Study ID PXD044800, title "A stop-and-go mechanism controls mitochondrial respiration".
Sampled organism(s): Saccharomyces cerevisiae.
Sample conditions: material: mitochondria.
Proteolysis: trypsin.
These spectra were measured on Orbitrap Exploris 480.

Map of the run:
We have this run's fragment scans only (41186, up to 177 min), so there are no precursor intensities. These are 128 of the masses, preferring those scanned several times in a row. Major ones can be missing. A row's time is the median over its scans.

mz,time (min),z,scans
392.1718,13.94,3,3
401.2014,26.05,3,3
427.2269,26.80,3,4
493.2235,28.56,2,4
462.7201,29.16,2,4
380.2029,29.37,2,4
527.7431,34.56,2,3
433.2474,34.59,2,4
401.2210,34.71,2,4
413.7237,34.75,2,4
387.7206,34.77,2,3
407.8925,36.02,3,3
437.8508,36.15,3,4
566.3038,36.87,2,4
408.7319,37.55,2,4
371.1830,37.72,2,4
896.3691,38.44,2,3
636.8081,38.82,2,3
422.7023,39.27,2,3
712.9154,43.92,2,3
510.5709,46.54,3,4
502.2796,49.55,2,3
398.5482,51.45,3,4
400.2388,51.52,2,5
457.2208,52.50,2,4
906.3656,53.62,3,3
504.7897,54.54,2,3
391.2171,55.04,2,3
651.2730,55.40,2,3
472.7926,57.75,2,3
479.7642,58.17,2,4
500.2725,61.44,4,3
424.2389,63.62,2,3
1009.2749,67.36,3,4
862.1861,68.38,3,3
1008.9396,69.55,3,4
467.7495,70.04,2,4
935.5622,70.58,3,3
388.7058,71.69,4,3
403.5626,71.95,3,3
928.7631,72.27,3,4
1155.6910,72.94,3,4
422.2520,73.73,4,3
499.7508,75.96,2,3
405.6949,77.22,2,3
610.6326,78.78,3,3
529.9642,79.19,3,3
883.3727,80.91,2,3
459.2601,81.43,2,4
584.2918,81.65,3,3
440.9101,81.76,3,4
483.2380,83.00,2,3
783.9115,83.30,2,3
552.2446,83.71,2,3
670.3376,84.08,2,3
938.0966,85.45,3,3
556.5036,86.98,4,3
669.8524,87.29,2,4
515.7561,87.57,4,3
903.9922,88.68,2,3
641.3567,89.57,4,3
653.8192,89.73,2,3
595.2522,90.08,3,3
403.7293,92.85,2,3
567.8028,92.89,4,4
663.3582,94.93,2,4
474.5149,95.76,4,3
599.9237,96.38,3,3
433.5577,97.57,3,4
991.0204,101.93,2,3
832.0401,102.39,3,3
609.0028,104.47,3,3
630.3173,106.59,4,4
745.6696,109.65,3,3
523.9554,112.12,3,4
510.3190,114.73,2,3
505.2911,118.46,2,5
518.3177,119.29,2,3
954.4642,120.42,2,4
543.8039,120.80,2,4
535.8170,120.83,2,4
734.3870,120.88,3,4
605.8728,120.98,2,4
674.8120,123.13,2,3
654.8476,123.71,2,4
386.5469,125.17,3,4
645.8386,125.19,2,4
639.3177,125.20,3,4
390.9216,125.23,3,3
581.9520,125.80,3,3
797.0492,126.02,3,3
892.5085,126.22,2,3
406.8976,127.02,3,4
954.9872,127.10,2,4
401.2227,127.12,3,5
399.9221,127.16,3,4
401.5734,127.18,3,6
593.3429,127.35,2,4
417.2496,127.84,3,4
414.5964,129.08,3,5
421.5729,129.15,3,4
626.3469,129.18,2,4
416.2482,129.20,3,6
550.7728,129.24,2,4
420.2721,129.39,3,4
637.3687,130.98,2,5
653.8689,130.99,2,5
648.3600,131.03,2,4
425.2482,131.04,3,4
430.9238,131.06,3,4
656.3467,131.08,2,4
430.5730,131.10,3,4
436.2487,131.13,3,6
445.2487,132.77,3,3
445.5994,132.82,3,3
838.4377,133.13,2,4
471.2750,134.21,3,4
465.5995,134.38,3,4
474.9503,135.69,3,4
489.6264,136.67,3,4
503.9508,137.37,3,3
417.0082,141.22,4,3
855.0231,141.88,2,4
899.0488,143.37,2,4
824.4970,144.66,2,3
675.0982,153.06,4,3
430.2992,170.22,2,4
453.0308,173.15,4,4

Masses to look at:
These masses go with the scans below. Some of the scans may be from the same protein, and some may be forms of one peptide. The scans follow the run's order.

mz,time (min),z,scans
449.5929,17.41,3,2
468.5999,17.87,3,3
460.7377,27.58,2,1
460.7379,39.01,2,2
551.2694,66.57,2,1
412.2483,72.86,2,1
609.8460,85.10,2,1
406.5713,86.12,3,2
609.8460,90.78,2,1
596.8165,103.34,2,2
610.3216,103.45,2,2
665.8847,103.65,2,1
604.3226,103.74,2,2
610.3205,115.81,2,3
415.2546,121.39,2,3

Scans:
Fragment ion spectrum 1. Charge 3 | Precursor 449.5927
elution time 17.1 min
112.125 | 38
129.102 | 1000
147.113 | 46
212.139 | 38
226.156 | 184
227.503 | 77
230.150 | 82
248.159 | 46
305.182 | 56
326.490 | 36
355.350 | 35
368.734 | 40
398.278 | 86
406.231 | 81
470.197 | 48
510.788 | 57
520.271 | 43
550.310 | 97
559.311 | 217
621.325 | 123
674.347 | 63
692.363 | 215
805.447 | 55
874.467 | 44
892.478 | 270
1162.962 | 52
Matches: {"TKPKSIATNTGTK": "near certain, 99%"}
From: Prohibitin-1 (PHB1, P40961)
Peak annotations: 129.10 (y1-H2O), 892.48 (y9), 559.31 (y11^2), 692.36 (y7), 226.16 (KP internal), 621.33 (y6), 550.31 (b11^2), 230.15 (b2), 406.23 (y4), 674.35 (y7-H2O), 510.79 (y10^2), 305.18 (y3), 805.45 (y8), 147.11 (y1), 248.16 (y2), 874.47 (y9-H2O), 520.27 (y5), 212.14 (b2-H2O)

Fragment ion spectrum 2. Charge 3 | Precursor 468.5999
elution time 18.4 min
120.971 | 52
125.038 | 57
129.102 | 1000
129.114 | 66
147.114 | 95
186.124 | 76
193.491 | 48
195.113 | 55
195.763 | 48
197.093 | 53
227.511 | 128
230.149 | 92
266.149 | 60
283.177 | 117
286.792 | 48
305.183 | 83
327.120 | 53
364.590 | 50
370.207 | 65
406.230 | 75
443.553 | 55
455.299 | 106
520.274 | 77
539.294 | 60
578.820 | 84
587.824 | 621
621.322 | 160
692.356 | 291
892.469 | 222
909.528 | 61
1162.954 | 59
Against scan 1, this peptide measures about 57.02 Da heavier. Recurring here: scan 1's b2, y1, y3, y4, y5, y6, y7 and y9. Moved by the same mass, divided by the ion's charge: scan 1's b11^2 to 578.82, y10^2 to 539.29, y11^2 to 587.82.
Matches: {"TKPK(+57.02)SIATNTGTK": "likely, 75%", "something unlisted": "long shot, 25%"}
From: Prohibitin-1 (PHB1, P40961), if the peptide is right
Peak annotations: 129.10 (y1-H2O), 587.82 (y11^2), 692.36 (y7), 892.47 (y9), 621.32 (y6), 283.18 (PK(+57.02) internal), 147.11 (y1), 230.15 (b2), 578.82 (b11^2), 305.18 (y3), 520.27 (y5), 406.23 (y4), 370.21 (PK(+57.02)S internal), 539.29 (y10^2)

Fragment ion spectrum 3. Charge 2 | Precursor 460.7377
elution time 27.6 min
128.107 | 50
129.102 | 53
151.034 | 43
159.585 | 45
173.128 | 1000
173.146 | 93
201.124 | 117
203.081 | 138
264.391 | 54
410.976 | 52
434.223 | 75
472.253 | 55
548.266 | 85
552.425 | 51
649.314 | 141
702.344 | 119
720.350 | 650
Matches: {"SIATNT(+27.99)GTK": "toss-up, 45%", "SIATNTGT(+27.99)K": "toss-up, 40%"}
Positional isomers that this scan does not fully resolve.
From: Prohibitin-1 (PHB1, P40961)
Peak annotations (best match): 173.13 (a2), 720.35 (y7), 649.31 (y6), 702.34 (y7-H2O), 201.12 (b2), 548.27 (y5), 434.22 (y4), 129.10 (y1-H2O)

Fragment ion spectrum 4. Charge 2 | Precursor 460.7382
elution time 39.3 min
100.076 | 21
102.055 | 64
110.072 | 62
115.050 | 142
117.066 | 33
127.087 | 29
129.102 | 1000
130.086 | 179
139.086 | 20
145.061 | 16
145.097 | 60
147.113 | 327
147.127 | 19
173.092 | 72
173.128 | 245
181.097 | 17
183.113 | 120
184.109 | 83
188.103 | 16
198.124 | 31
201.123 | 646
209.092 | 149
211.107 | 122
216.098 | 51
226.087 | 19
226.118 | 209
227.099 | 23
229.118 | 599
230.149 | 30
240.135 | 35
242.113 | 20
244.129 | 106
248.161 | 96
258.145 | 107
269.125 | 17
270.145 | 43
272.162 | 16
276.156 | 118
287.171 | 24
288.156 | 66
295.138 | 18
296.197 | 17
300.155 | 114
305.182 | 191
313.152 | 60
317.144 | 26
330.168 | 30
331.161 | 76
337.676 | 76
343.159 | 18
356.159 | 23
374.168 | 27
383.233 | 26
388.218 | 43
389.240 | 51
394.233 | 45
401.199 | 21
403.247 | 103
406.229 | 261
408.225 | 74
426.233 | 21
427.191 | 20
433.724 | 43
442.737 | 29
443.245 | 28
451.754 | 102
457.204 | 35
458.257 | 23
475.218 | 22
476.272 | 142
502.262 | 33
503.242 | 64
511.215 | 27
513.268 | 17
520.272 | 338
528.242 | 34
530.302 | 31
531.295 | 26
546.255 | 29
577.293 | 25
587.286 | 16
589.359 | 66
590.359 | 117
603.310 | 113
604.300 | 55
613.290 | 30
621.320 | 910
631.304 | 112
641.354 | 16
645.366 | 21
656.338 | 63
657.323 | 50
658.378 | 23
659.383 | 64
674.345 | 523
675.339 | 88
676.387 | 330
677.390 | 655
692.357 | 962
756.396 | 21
Relative to scan 1, the neutral mass is about 426.29 Da lighter. Recurring here: that scan's y1, y2, y3, y4, y5, y6 and y7.
Matches: {"(+27.99)-SIATNTGTK": "very likely, 85%", "something unlisted": "long shot, 15%"}
From: Prohibitin-1 (PHB1, P40961)
Peak annotations: 129.10 (y1-H2O), 692.36 (y7), 621.32 (y6), 201.12 (a2), 229.12 (b2), 674.35 (y7-H2O), 520.27 (y5), 147.11 (y1), 406.23 (y4), 305.18 (y3), 130.09 (y1-NH3), 211.11 (b2-H2O), 300.16 (b3), 603.31 (y6-H2O), 248.16 (y2), 337.68 (y7-H2O^2), 173.09 (AT internal), 288.16 (y3-NH3), 503.24 (y5-NH3), 145.10 (AT-CO internal), 216.10 (TN internal), 388.22 (y4-H2O), 502.26 (y5-H2O), 230.15 (y2-H2O), 374.17 (TNTG internal), 317.14 (TNT internal), 287.17 (y3-H2O), 401.20 (b4), 272.16 (a3), 188.10 (TN-CO internal)

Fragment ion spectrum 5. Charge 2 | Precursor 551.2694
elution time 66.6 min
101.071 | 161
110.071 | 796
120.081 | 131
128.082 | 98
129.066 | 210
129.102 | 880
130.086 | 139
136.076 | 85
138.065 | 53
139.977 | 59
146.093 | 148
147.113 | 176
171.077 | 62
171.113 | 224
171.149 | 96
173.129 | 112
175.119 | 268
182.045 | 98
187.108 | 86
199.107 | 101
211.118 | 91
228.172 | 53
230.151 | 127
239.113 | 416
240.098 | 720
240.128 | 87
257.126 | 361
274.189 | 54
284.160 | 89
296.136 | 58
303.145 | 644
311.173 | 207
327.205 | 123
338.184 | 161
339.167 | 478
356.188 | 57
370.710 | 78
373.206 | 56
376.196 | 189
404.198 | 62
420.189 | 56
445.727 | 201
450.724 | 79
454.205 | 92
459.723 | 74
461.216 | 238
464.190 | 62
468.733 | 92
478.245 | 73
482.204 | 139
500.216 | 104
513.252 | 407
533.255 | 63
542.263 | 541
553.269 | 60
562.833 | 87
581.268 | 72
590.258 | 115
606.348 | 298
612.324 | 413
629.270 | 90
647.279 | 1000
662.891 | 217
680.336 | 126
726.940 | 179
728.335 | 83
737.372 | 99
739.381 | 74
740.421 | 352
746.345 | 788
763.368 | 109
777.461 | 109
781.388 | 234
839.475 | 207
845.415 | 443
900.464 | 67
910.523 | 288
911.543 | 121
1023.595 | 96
Matches: {"QQVVGEGTHF": "near certain, 99%"}
From: Prohibitin-1 (PHB1, P40961)
Peak annotations: 647.28 (y6), 110.07 (immonium H), 746.35 (y7), 240.10 (b2-NH3), 303.15 (y2), 542.26 (precursor-H2O^2), 339.17 (b3-NH3), 845.42 (y8), 239.11 (b2-H2O), 257.13 (b2), 461.22 (y4), 781.39 (b8-H2O), 338.18 (b3-H2O), 101.07 (a1), 120.08 (immonium F), 680.34 (b7-H2O), 327.21 (QVV internal), 590.26 (y5), 468.73 (b9^2), 629.27 (y6-H2O), 728.34 (y7-H2O), 459.72 (b9-H2O^2), 404.20 (y3), 296.14 (GTH internal), 356.19 (b3)

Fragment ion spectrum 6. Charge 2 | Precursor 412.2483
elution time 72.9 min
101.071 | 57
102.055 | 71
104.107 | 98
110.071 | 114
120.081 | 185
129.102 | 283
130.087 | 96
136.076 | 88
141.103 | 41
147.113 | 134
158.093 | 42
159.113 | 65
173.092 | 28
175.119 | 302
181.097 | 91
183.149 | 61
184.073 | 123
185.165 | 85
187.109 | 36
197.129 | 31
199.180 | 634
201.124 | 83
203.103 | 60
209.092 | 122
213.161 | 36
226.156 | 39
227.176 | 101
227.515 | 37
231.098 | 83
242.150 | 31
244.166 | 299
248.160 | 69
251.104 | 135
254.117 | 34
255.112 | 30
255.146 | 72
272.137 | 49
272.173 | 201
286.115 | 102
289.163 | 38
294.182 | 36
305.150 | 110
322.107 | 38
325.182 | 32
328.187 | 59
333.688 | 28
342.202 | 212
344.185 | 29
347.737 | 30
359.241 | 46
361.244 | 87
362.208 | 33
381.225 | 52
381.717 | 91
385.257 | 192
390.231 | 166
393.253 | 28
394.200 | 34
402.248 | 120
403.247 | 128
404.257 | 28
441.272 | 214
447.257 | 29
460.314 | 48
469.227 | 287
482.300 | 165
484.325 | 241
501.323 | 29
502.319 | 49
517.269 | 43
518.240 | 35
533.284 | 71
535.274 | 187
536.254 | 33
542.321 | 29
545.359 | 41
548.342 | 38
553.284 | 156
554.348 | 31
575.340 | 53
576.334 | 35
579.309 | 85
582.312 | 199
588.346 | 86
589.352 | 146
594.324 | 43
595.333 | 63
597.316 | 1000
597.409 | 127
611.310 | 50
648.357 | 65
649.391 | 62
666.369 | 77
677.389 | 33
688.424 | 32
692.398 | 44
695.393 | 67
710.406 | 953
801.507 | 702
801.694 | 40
Matches: {"LIDVITK with a sodium ion in place of a proton (+21.982 Da); the site is not settled": "very likely, 90%"}
From: Prohibitin-1 (PHB1, P40961) (or a close relative)
Peak annotations: 597.32 (y5), 710.41 (y6), 199.18 (a2), 129.10 (y1-H2O), 147.11 (y1), 403.25 (precursor-H2O^2), 227.18 (b2), 130.09 (y1-NH3), 361.24 (y3), 579.31 (y5-H2O), 248.16 (y2), 649.39 (a6), 460.31 (y4), 692.40 (y6-H2O), 548.34 (a5), 576.33 (b5), 677.39 (b6)

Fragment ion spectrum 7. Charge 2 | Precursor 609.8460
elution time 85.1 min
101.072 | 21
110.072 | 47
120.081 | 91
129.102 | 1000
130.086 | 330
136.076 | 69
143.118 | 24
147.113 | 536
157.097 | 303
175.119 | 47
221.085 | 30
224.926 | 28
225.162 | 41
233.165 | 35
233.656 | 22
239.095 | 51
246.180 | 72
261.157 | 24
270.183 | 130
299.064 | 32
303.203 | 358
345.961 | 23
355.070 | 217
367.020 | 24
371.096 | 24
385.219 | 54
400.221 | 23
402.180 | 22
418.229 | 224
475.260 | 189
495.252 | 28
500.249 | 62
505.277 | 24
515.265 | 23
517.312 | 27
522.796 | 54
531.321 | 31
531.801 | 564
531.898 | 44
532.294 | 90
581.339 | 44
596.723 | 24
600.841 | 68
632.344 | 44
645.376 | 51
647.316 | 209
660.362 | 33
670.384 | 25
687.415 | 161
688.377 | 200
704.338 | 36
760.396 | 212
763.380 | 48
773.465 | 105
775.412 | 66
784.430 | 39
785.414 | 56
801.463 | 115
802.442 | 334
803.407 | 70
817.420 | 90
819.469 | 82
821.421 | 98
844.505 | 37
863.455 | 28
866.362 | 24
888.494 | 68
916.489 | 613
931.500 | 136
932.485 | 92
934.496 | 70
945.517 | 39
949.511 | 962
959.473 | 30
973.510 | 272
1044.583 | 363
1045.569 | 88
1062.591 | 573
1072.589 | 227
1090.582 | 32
Matches: {"GVIFDRIN(+0.98)GVK": "near certain, 99%"}
From: Prohibitin-1 (PHB1, P40961)
Peak annotations: 129.10 (a2), 949.51 (y8), 916.49 (b8), 1062.59 (y9), 531.80 (y9^2), 147.11 (y1), 1044.58 (y9-H2O), 303.20 (y3), 802.44 (y7), 130.09 (y1-NH3), 157.10 (b2), 973.51 (b9), 1072.59 (b10), 418.23 (y4), 688.38 (b6), 475.26 (y8^2), 687.42 (y6), 931.50 (y8-H2O), 270.18 (b3), 801.46 (b7), 773.47 (a7), 932.49 (y8-NH3), 120.08 (immonium F), 1045.57 (y9-NH3), 246.18 (y2), 888.49 (a8), 600.84 (precursor-H2O^2), 500.25 (DRIN(+0.98) internal), 785.41 (y7-NH3), 385.22 (DRI internal), 522.80 (y9-H2O^2), 581.34 (y10^2), 945.52 (a9), 784.43 (b7-NH3), 670.38 (y6-NH3), 400.22 (y4-H2O)

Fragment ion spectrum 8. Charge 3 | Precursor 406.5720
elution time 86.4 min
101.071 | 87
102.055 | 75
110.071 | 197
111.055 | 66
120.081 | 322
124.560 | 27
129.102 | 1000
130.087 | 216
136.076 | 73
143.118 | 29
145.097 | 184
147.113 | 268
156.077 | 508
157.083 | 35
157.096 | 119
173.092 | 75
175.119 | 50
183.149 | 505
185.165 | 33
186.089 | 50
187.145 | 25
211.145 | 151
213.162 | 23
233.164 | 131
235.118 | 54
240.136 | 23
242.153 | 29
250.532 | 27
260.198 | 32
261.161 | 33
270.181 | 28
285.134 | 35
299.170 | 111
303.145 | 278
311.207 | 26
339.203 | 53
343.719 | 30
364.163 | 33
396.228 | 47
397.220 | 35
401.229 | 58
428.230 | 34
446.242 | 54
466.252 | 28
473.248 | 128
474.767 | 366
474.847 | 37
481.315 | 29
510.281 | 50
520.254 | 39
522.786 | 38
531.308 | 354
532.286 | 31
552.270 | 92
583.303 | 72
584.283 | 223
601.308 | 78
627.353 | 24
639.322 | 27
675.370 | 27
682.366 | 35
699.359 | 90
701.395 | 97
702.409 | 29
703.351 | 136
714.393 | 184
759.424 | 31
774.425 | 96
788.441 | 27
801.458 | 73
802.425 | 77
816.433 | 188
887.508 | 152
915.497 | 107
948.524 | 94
Compared with scan 7, the neutral mass is about 0.98 Da lighter. Shared peaks include that scan's b2, b3, b7 and y1. Shifted by that mass, divided by the ion's charge: that scan's b8 to 915.50, y8 to 948.52, y8^2 to 474.77, y9^2 to 531.31.
Matches: {"GVIFDRINGVK": "near certain, 99%"}
From: Prohibitin-1 (PHB1, P40961)
Peak annotations: 129.10 (a2), 474.77 (y8^2), 531.31 (y9^2), 120.08 (immonium F), 147.11 (y1), 130.09 (y1-NH3), 887.51 (a8), 157.10 (b2), 915.50 (b8), 948.52 (y8), 801.46 (b7), 401.23 (b7^2), 532.29 (IFDR internal), 343.72 (y6^2), 270.18 (b3), 466.25 (y8-NH3^2)

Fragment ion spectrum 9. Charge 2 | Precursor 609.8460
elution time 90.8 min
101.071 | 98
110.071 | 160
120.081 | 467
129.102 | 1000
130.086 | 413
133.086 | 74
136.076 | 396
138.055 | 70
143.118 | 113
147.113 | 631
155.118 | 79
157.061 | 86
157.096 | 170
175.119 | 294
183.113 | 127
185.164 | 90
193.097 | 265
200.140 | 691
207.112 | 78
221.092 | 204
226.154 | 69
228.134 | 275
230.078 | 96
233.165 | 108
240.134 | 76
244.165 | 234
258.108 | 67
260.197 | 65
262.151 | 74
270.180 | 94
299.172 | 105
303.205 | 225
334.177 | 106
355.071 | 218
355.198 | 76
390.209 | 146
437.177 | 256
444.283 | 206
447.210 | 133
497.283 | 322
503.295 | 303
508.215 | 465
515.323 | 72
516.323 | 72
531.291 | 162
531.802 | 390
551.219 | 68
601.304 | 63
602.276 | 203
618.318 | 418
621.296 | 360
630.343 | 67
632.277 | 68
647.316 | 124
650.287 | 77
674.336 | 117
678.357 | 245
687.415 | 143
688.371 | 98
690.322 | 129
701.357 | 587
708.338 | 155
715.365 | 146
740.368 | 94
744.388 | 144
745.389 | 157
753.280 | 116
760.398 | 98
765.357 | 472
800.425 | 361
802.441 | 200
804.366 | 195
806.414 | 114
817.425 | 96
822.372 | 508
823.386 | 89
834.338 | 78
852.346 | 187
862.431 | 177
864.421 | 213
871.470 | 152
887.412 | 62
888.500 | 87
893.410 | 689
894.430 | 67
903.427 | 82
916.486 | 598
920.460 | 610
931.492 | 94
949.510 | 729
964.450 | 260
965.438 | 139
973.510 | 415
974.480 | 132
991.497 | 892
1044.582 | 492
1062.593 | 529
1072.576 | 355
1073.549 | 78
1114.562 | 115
Same precursor as scan 7, but 6 min later. The peaks in common include that scan's b10, y1, y3, y6, y7, y8, y9 and y9^2.
Matches: {"GVIFDRIN(+0.98)GVK": "very likely, 90%"}
From: Prohibitin-1 (PHB1, P40961)
Peak annotations: 129.10 (a2), 949.51 (y8), 147.11 (y1), 916.49 (b8), 1062.59 (y9), 1044.58 (y9-H2O), 120.08 (immonium F), 973.51 (b9), 130.09 (y1-NH3), 531.80 (y9^2), 1072.58 (b10), 303.21 (y3), 802.44 (y7), 157.10 (b2), 687.42 (y6), 688.37 (b6), 931.49 (y8-H2O), 270.18 (b3)

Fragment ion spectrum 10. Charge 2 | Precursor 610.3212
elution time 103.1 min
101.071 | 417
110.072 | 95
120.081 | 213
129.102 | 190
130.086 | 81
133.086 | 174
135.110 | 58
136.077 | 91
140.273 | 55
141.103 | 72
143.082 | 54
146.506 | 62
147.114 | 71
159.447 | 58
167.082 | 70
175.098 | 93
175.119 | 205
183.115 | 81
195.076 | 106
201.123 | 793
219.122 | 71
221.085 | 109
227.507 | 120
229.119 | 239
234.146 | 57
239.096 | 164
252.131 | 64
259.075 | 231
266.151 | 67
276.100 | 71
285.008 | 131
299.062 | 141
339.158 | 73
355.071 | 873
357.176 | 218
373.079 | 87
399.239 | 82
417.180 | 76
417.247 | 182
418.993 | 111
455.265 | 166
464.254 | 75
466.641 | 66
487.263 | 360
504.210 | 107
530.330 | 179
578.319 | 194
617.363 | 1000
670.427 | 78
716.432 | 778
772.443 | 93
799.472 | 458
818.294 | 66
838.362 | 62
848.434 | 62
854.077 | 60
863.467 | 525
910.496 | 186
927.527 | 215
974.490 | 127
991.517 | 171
Matches: {"DLQM(+15.99)VSLT(+27.99)LR": "very likely, 90%"}
From: Prohibitin-1 (PHB1, P40961)
Peak annotations: 617.36 (y5), 201.12 (a2), 716.43 (y6), 863.47 (y7), 799.47 (y7-CH4SO), 101.07 (immonium Q), 487.26 (y8-H2O^2), 229.12 (b2), 357.18 (b3), 927.53 (y8-CH4SO), 175.12 (y1), 578.32 (precursor-CH4SO^2), 417.25 (y3), 530.33 (y4), 991.52 (y8), 974.49 (y8-NH3), 504.21 (b4), 399.24 (y3-H2O), 276.10 (QM(+15.99) internal)

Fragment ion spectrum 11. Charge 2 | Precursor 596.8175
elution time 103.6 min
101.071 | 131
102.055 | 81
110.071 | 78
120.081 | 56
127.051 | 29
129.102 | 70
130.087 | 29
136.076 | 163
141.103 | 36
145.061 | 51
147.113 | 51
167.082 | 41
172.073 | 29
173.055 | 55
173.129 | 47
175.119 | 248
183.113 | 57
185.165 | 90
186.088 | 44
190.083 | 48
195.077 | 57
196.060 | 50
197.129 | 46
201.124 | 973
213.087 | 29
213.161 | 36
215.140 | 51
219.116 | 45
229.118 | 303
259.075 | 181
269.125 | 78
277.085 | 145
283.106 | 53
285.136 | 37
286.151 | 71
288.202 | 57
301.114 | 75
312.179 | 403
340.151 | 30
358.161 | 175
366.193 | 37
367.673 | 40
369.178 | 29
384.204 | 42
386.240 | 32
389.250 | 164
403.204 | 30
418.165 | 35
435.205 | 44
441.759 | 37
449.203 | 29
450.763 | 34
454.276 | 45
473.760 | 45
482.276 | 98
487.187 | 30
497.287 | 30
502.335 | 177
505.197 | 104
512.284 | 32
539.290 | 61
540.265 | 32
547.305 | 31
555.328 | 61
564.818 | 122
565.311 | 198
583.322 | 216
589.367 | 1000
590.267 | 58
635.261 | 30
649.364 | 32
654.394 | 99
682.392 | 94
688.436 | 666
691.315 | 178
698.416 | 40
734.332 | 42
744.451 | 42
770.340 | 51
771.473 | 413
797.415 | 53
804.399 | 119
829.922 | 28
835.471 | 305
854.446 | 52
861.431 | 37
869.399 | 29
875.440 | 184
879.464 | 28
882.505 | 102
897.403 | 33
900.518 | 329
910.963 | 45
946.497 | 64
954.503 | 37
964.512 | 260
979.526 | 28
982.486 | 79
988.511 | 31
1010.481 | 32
Relative to scan 10, the neutral mass is about 27.01 Da lighter. Recurring here: that scan's b2 and y1. Moved by the same mass: scan 10's y8 to 964.51.
Matches: {"DLQ(+0.98)M(+15.99)VSLTLR": "near certain, 99%"}
From: Prohibitin-1 (PHB1, P40961)
Peak annotations: 589.37 (y5), 201.12 (a2), 688.44 (y6), 771.47 (y7-CH4SO), 900.52 (y8-CH4SO), 835.47 (y7), 229.12 (b2), 964.51 (y8), 175.12 (y1), 502.34 (y4), 358.16 (b3), 389.25 (y3), 277.09 (Q(+0.98)M(+15.99) internal), 564.82 (precursor-CH4SO^2), 505.20 (b4), 946.50 (y8-H2O), 288.20 (y2), 215.14 (LT internal), 197.13 (LT-H2O internal), 473.76 (y8-H2O^2), 540.27 (b5-CH4SO), 340.15 (b3-H2O), 487.19 (b4-H2O)

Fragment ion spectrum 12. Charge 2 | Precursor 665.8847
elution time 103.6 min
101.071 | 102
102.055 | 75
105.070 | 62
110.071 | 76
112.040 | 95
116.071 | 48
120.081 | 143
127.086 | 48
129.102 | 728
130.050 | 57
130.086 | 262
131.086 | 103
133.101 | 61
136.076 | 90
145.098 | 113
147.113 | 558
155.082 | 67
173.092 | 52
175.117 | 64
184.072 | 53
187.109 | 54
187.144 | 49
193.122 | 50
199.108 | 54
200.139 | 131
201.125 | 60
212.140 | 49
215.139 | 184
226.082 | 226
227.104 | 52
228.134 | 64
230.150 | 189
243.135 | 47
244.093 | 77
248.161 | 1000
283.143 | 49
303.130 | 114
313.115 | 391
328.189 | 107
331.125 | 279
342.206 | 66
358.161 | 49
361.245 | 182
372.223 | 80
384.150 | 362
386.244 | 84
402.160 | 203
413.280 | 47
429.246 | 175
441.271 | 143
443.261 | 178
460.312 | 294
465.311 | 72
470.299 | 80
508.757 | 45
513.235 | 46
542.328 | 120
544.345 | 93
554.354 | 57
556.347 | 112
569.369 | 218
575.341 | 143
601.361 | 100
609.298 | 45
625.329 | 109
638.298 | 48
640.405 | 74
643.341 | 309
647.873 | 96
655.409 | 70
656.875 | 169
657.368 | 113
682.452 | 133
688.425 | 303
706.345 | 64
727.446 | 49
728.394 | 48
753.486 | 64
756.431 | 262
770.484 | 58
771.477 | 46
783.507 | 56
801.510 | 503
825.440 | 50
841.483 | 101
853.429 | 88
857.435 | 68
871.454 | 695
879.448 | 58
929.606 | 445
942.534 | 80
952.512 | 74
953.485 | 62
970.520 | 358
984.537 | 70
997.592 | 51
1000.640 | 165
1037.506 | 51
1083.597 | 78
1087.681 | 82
Against scan 6, the neutral mass is about 507.27 Da heavier. The peaks in common include that scan's y1, y2, y3 and y4. Moved by the same mass: that scan's b5 to 1083.60 (b10 here).
Matches: {"(+42.01)-SNSAKLIDVITK": "near certain, 99%"}
From: Prohibitin-1 (PHB1, P40961)
Peak annotations: 248.16 (y2), 129.10 (y1-H2O), 871.45 (b8), 147.11 (y1), 801.51 (y7), 929.61 (y8), 313.12 (b3-H2O), 384.15 (b4-H2O), 970.52 (b9), 643.34 (b6), 688.43 (y6), 460.31 (y4), 331.13 (b3), 130.09 (y1-NH3), 756.43 (b7), 226.08 (b2-H2O), 402.16 (b4), 230.15 (y2-H2O), 215.14 (IT internal), 361.25 (y3), 656.88 (precursor-H2O^2), 1000.64 (y9), 441.27 (LIDV internal), 575.34 (y5), 200.14 (AK internal), 303.13 (a3), 657.37 (precursor-NH3^2), 625.33 (b6-H2O), 328.19 (IDV internal), 601.36 (y11^2), 544.35 (y10^2), 1087.68 (y10), 470.30 (KLID internal), 1083.60 (b10), 244.09 (b2), 102.06 (a1), 952.51 (b9-H2O), 130.05 (b1), 187.14 (IT-CO internal), 513.24 (b5-NH3)

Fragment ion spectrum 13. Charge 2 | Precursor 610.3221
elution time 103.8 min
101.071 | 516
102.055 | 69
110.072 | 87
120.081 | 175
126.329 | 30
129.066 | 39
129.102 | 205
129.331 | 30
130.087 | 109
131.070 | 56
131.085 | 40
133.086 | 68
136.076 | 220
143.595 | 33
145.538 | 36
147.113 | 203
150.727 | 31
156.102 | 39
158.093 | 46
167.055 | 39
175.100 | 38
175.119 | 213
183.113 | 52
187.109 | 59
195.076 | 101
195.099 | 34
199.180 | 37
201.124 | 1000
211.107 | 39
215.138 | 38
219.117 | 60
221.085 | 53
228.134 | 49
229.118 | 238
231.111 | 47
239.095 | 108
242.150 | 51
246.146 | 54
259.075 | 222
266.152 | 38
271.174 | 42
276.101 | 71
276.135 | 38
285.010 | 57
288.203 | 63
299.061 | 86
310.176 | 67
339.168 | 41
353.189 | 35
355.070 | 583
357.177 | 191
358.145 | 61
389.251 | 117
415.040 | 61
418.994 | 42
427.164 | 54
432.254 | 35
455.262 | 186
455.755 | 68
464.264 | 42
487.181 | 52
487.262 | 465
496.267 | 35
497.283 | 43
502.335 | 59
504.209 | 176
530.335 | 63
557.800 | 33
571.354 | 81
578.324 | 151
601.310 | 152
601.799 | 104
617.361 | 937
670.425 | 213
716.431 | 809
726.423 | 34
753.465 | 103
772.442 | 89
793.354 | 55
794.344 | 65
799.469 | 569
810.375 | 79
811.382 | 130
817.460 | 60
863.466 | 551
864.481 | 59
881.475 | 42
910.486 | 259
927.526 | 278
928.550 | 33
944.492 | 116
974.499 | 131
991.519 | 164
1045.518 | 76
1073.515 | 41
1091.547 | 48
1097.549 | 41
Same precursor as scan 10. A modification may sit on another residue here, which would move the fragments between the two sites. The peaks in common include that scan's b2, b3, b4, y1, y5, y6, y7 and y8.
Matches: {"DLQM(+15.99)VS(+27.99)LTLR": "very likely, 90%"}
From: Prohibitin-1 (PHB1, P40961)
Peak annotations: 201.12 (a2), 617.36 (y5), 716.43 (y6), 799.47 (y7-CH4SO), 863.47 (y7), 101.07 (immonium Q), 487.26 (y8-H2O^2), 927.53 (y8-CH4SO), 229.12 (b2), 175.12 (y1), 357.18 (b3), 504.21 (b4), 991.52 (y8), 601.31 (precursor-H2O^2), 578.32 (precursor-CH4SO^2), 974.50 (y8-NH3), 389.25 (y3), 1045.52 (b9), 276.10 (QM(+15.99) internal), 288.20 (y2), 502.34 (y4), 487.18 (b4-NH3), 242.15 (LQ internal), 158.09 (y1-NH3), 464.26 (y8-CH4SO^2), 271.17 (y2-NH3), 339.17 (b3-H2O), 211.11 (b2-H2O), 215.14 (LT internal), 496.27 (y8^2)

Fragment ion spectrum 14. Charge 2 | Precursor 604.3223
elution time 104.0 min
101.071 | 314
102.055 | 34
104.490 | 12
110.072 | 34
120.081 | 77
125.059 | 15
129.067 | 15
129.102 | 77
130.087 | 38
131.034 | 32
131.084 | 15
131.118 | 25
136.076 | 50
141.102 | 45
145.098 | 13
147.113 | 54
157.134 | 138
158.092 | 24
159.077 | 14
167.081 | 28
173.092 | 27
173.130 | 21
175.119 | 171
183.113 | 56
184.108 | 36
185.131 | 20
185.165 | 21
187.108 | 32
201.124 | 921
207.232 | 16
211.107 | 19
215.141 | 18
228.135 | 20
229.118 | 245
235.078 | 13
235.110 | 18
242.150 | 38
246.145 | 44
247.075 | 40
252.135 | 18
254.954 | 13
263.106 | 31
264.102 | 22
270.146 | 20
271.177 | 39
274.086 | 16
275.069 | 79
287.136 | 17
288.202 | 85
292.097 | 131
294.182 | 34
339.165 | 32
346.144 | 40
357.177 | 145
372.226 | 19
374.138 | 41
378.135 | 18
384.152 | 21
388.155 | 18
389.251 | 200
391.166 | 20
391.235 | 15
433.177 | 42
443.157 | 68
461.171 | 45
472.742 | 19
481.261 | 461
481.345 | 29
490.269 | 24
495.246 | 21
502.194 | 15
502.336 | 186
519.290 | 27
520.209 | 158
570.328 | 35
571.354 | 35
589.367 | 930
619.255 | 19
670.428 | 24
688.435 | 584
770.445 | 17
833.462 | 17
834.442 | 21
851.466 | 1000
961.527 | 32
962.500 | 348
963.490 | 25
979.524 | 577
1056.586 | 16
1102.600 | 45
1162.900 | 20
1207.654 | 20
Relative to scan 10, this peptide measures about 12.00 Da lighter. Recurring here: that scan's b2, b3 and y1. Moved by the same mass: that scan's y7 to 851.47, y8 to 979.52.
Matches: {"DLQM(+31.99)VSLTLR": "very likely, 90%"}
From: Prohibitin-1 (PHB1, P40961)
Peak annotations: 851.47 (y7), 589.37 (y5), 201.12 (a2), 688.44 (y6), 979.52 (y8), 481.26 (y8-H2O^2), 962.50 (y8-NH3), 101.07 (immonium Q), 229.12 (b2), 389.25 (y3), 502.34 (y4), 175.12 (y1), 520.21 (b4), 357.18 (b3), 292.10 (QM(+31.99) internal), 288.20 (y2), 271.18 (y2-NH3), 242.15 (LQ internal), 571.35 (y5-H2O), 339.17 (b3-H2O), 187.11 (VS internal), 263.11 (M(+31.99)V internal), 670.43 (y6-H2O), 490.27 (y8^2), 158.09 (y1-NH3), 264.10 (QM(+31.99)-CO internal), 834.44 (y7-NH3), 391.17 (QM(+31.99)V internal), 211.11 (b2-H2O), 372.23 (y3-NH3), 235.11 (M(+31.99)V-CO internal), 215.14 (LT internal), 833.46 (y7-H2O), 502.19 (b4-H2O)

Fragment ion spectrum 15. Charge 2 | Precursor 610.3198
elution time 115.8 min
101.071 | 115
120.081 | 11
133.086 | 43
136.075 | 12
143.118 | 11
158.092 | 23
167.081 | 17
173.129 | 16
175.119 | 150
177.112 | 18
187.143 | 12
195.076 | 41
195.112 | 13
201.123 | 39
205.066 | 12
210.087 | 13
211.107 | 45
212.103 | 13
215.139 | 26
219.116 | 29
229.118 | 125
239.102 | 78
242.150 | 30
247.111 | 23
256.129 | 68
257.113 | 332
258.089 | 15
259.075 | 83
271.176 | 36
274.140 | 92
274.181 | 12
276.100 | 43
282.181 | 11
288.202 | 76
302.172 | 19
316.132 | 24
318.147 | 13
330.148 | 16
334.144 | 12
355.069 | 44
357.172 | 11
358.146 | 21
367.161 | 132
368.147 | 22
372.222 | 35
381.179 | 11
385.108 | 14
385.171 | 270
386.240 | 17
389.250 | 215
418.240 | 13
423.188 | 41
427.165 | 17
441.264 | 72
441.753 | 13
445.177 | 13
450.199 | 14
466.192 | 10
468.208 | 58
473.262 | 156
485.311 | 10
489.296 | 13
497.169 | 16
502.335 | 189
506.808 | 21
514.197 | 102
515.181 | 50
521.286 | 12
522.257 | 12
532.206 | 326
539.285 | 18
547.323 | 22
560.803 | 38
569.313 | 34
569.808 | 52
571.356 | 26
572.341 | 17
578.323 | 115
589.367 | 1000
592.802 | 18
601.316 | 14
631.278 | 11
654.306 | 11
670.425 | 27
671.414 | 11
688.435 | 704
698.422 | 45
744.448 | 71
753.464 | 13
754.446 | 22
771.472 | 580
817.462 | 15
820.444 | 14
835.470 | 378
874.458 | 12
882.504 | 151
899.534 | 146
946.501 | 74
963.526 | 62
The same precursor as scan 13, but 12 min later. A modification may sit on another residue here, which would move the fragments between the two sites. Shared peaks include scan 13's y1, y2, y3 and y4.
Matches: {"(+27.99)-DLQM(+15.99)VSLTLR": "toss-up, 55%", "something unlisted": "toss-up, 45%"}
From: Prohibitin-1 (PHB1, P40961), if the peptide is right
Peak annotations: 589.37 (y5), 688.44 (y6), 771.47 (y7-CH4SO), 835.47 (y7), 257.11 (b2), 532.21 (b4), 385.17 (b3), 389.25 (y3), 502.34 (y4), 473.26 (y8-H2O^2), 175.12 (y1), 899.53 (y8-CH4SO), 367.16 (b3-H2O), 229.12 (a2), 101.07 (immonium Q), 578.32 (precursor-CH4SO^2), 514.20 (b4-H2O), 239.10 (b2-H2O), 288.20 (y2), 946.50 (y8-NH3), 963.53 (y8), 468.21 (b4-CH4SO), 515.18 (b4-NH3), 276.10 (QM(+15.99) internal), 201.12 (SL internal), 271.18 (y2-NH3), 372.22 (y3-NH3), 242.15 (LQ internal), 219.12 (M(+15.99)V-CO internal), 670.43 (y6-H2O), 571.36 (y5-H2O), 215.14 (LT internal), 316.13 (M(+15.99)VS-H2O internal), 247.11 (M(+15.99)V internal), 158.09 (y1-NH3), 368.15 (b3-NH3), 302.17 (SLT internal), 572.34 (y5-NH3), 386.24 (y7-CH4SO^2), 173.13 (SL-CO internal), 817.46 (y7-H2O), 601.32 (precursor-H2O^2), 418.24 (y7^2), 187.14 (LT-CO internal), 334.14 (M(+15.99)VS internal), 357.17 (a3), 631.28 (b5), 671.41 (y6-NH3), 654.31 (b6-CH4SO), 485.31 (y4-NH3)

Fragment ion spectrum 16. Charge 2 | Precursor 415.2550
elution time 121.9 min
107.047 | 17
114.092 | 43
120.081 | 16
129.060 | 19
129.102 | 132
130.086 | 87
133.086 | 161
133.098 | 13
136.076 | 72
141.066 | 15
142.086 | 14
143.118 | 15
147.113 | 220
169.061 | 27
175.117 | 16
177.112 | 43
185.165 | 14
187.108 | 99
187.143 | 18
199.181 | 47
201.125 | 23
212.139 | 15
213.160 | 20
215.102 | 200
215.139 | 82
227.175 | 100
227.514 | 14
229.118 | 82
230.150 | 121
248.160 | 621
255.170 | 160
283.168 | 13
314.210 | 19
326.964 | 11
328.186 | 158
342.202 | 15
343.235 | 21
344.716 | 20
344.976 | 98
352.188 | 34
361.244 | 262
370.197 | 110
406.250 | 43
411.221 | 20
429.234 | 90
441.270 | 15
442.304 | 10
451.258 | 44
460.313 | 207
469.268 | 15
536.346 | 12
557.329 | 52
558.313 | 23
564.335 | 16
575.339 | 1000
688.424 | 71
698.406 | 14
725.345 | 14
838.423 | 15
Relative to scan 6, this peptide measures about 6.01 Da heavier. The peaks in common include that scan's y1, y2, y3 and y4.
Matches: {"(+27.99)-LIDVITK": "likely, 70%", "something unlisted": "long shot, 30%"}
From: Prohibitin-1 (PHB1, P40961) (or a close relative), if the peptide is right
Peak annotations: 575.34 (y5), 248.16 (y2), 361.24 (y3), 147.11 (y1), 460.31 (y4), 215.10 (DV internal), 255.17 (b2), 328.19 (IDV internal), 129.10 (y1-H2O), 230.15 (y2-H2O), 370.20 (b3), 227.18 (a2), 187.11 (DV-CO internal), 429.23 (DVIT internal), 130.09 (y1-NH3), 215.14 (IT internal), 229.12 (ID internal), 688.42 (y6), 557.33 (y5-H2O), 451.26 (b4-H2O), 114.09 (a1), 406.25 (precursor-H2O^2), 352.19 (b3-H2O), 558.31 (y5-NH3), 201.13 (ID-CO internal), 343.24 (y3-H2O), 213.16 (VI internal), 344.72 (y6^2), 314.21 (VIT internal), 187.14 (IT-CO internal), 564.34 (b5-H2O), 441.27 (a4), 469.27 (b4), 342.20 (a3), 185.17 (VI-CO internal), 142.09 (b1), 442.30 (y4-H2O)

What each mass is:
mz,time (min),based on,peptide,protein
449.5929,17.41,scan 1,TKPKSIATNTGTK,PHB1
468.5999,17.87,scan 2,TKPK(+57.02)SIATNTGTK (uncertain),"PHB1, if the peptide is right"
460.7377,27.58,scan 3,SIATNT(+27.99)GTK (site uncertain),PHB1
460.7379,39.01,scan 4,(+27.99)-SIATNTGTK,PHB1
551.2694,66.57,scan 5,QQVVGEGTHF,PHB1
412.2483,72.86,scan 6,LIDVITK with a sodium ion in place of a proton (+21.982 Da); the site is not settled,PHB1 (or a close relative)
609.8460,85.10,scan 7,GVIFDRIN(+0.98)GVK,PHB1
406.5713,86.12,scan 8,GVIFDRINGVK,PHB1
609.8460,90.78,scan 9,GVIFDRIN(+0.98)GVK,PHB1
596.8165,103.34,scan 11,DLQ(+0.98)M(+15.99)VSLTLR,PHB1
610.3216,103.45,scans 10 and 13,DLQM(+15.99)VS(+27.99)LTLR,PHB1
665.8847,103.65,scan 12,(+42.01)-SNSAKLIDVITK,PHB1
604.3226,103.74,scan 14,DLQM(+31.99)VSLTLR,PHB1
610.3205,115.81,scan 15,(+27.99)-DLQM(+15.99)VSLTLR (uncertain),"PHB1, if the peptide is right"
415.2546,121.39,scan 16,(+27.99)-LIDVITK (uncertain),"PHB1 (or a close relative), if the peptide is right"

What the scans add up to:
- Scans 1, 3, 4, 5, 6, 7, 8, 9, 10, 11, 12, 13 and 14: 7 peptides of Prohibitin-1 (PHB1, P40961). These scans cover residues 2-13, 38-58 and 73-95 of its 287 residues. 1 of the peptides could also come from a close relative. Scans 2, 15 and 16 may belong here too.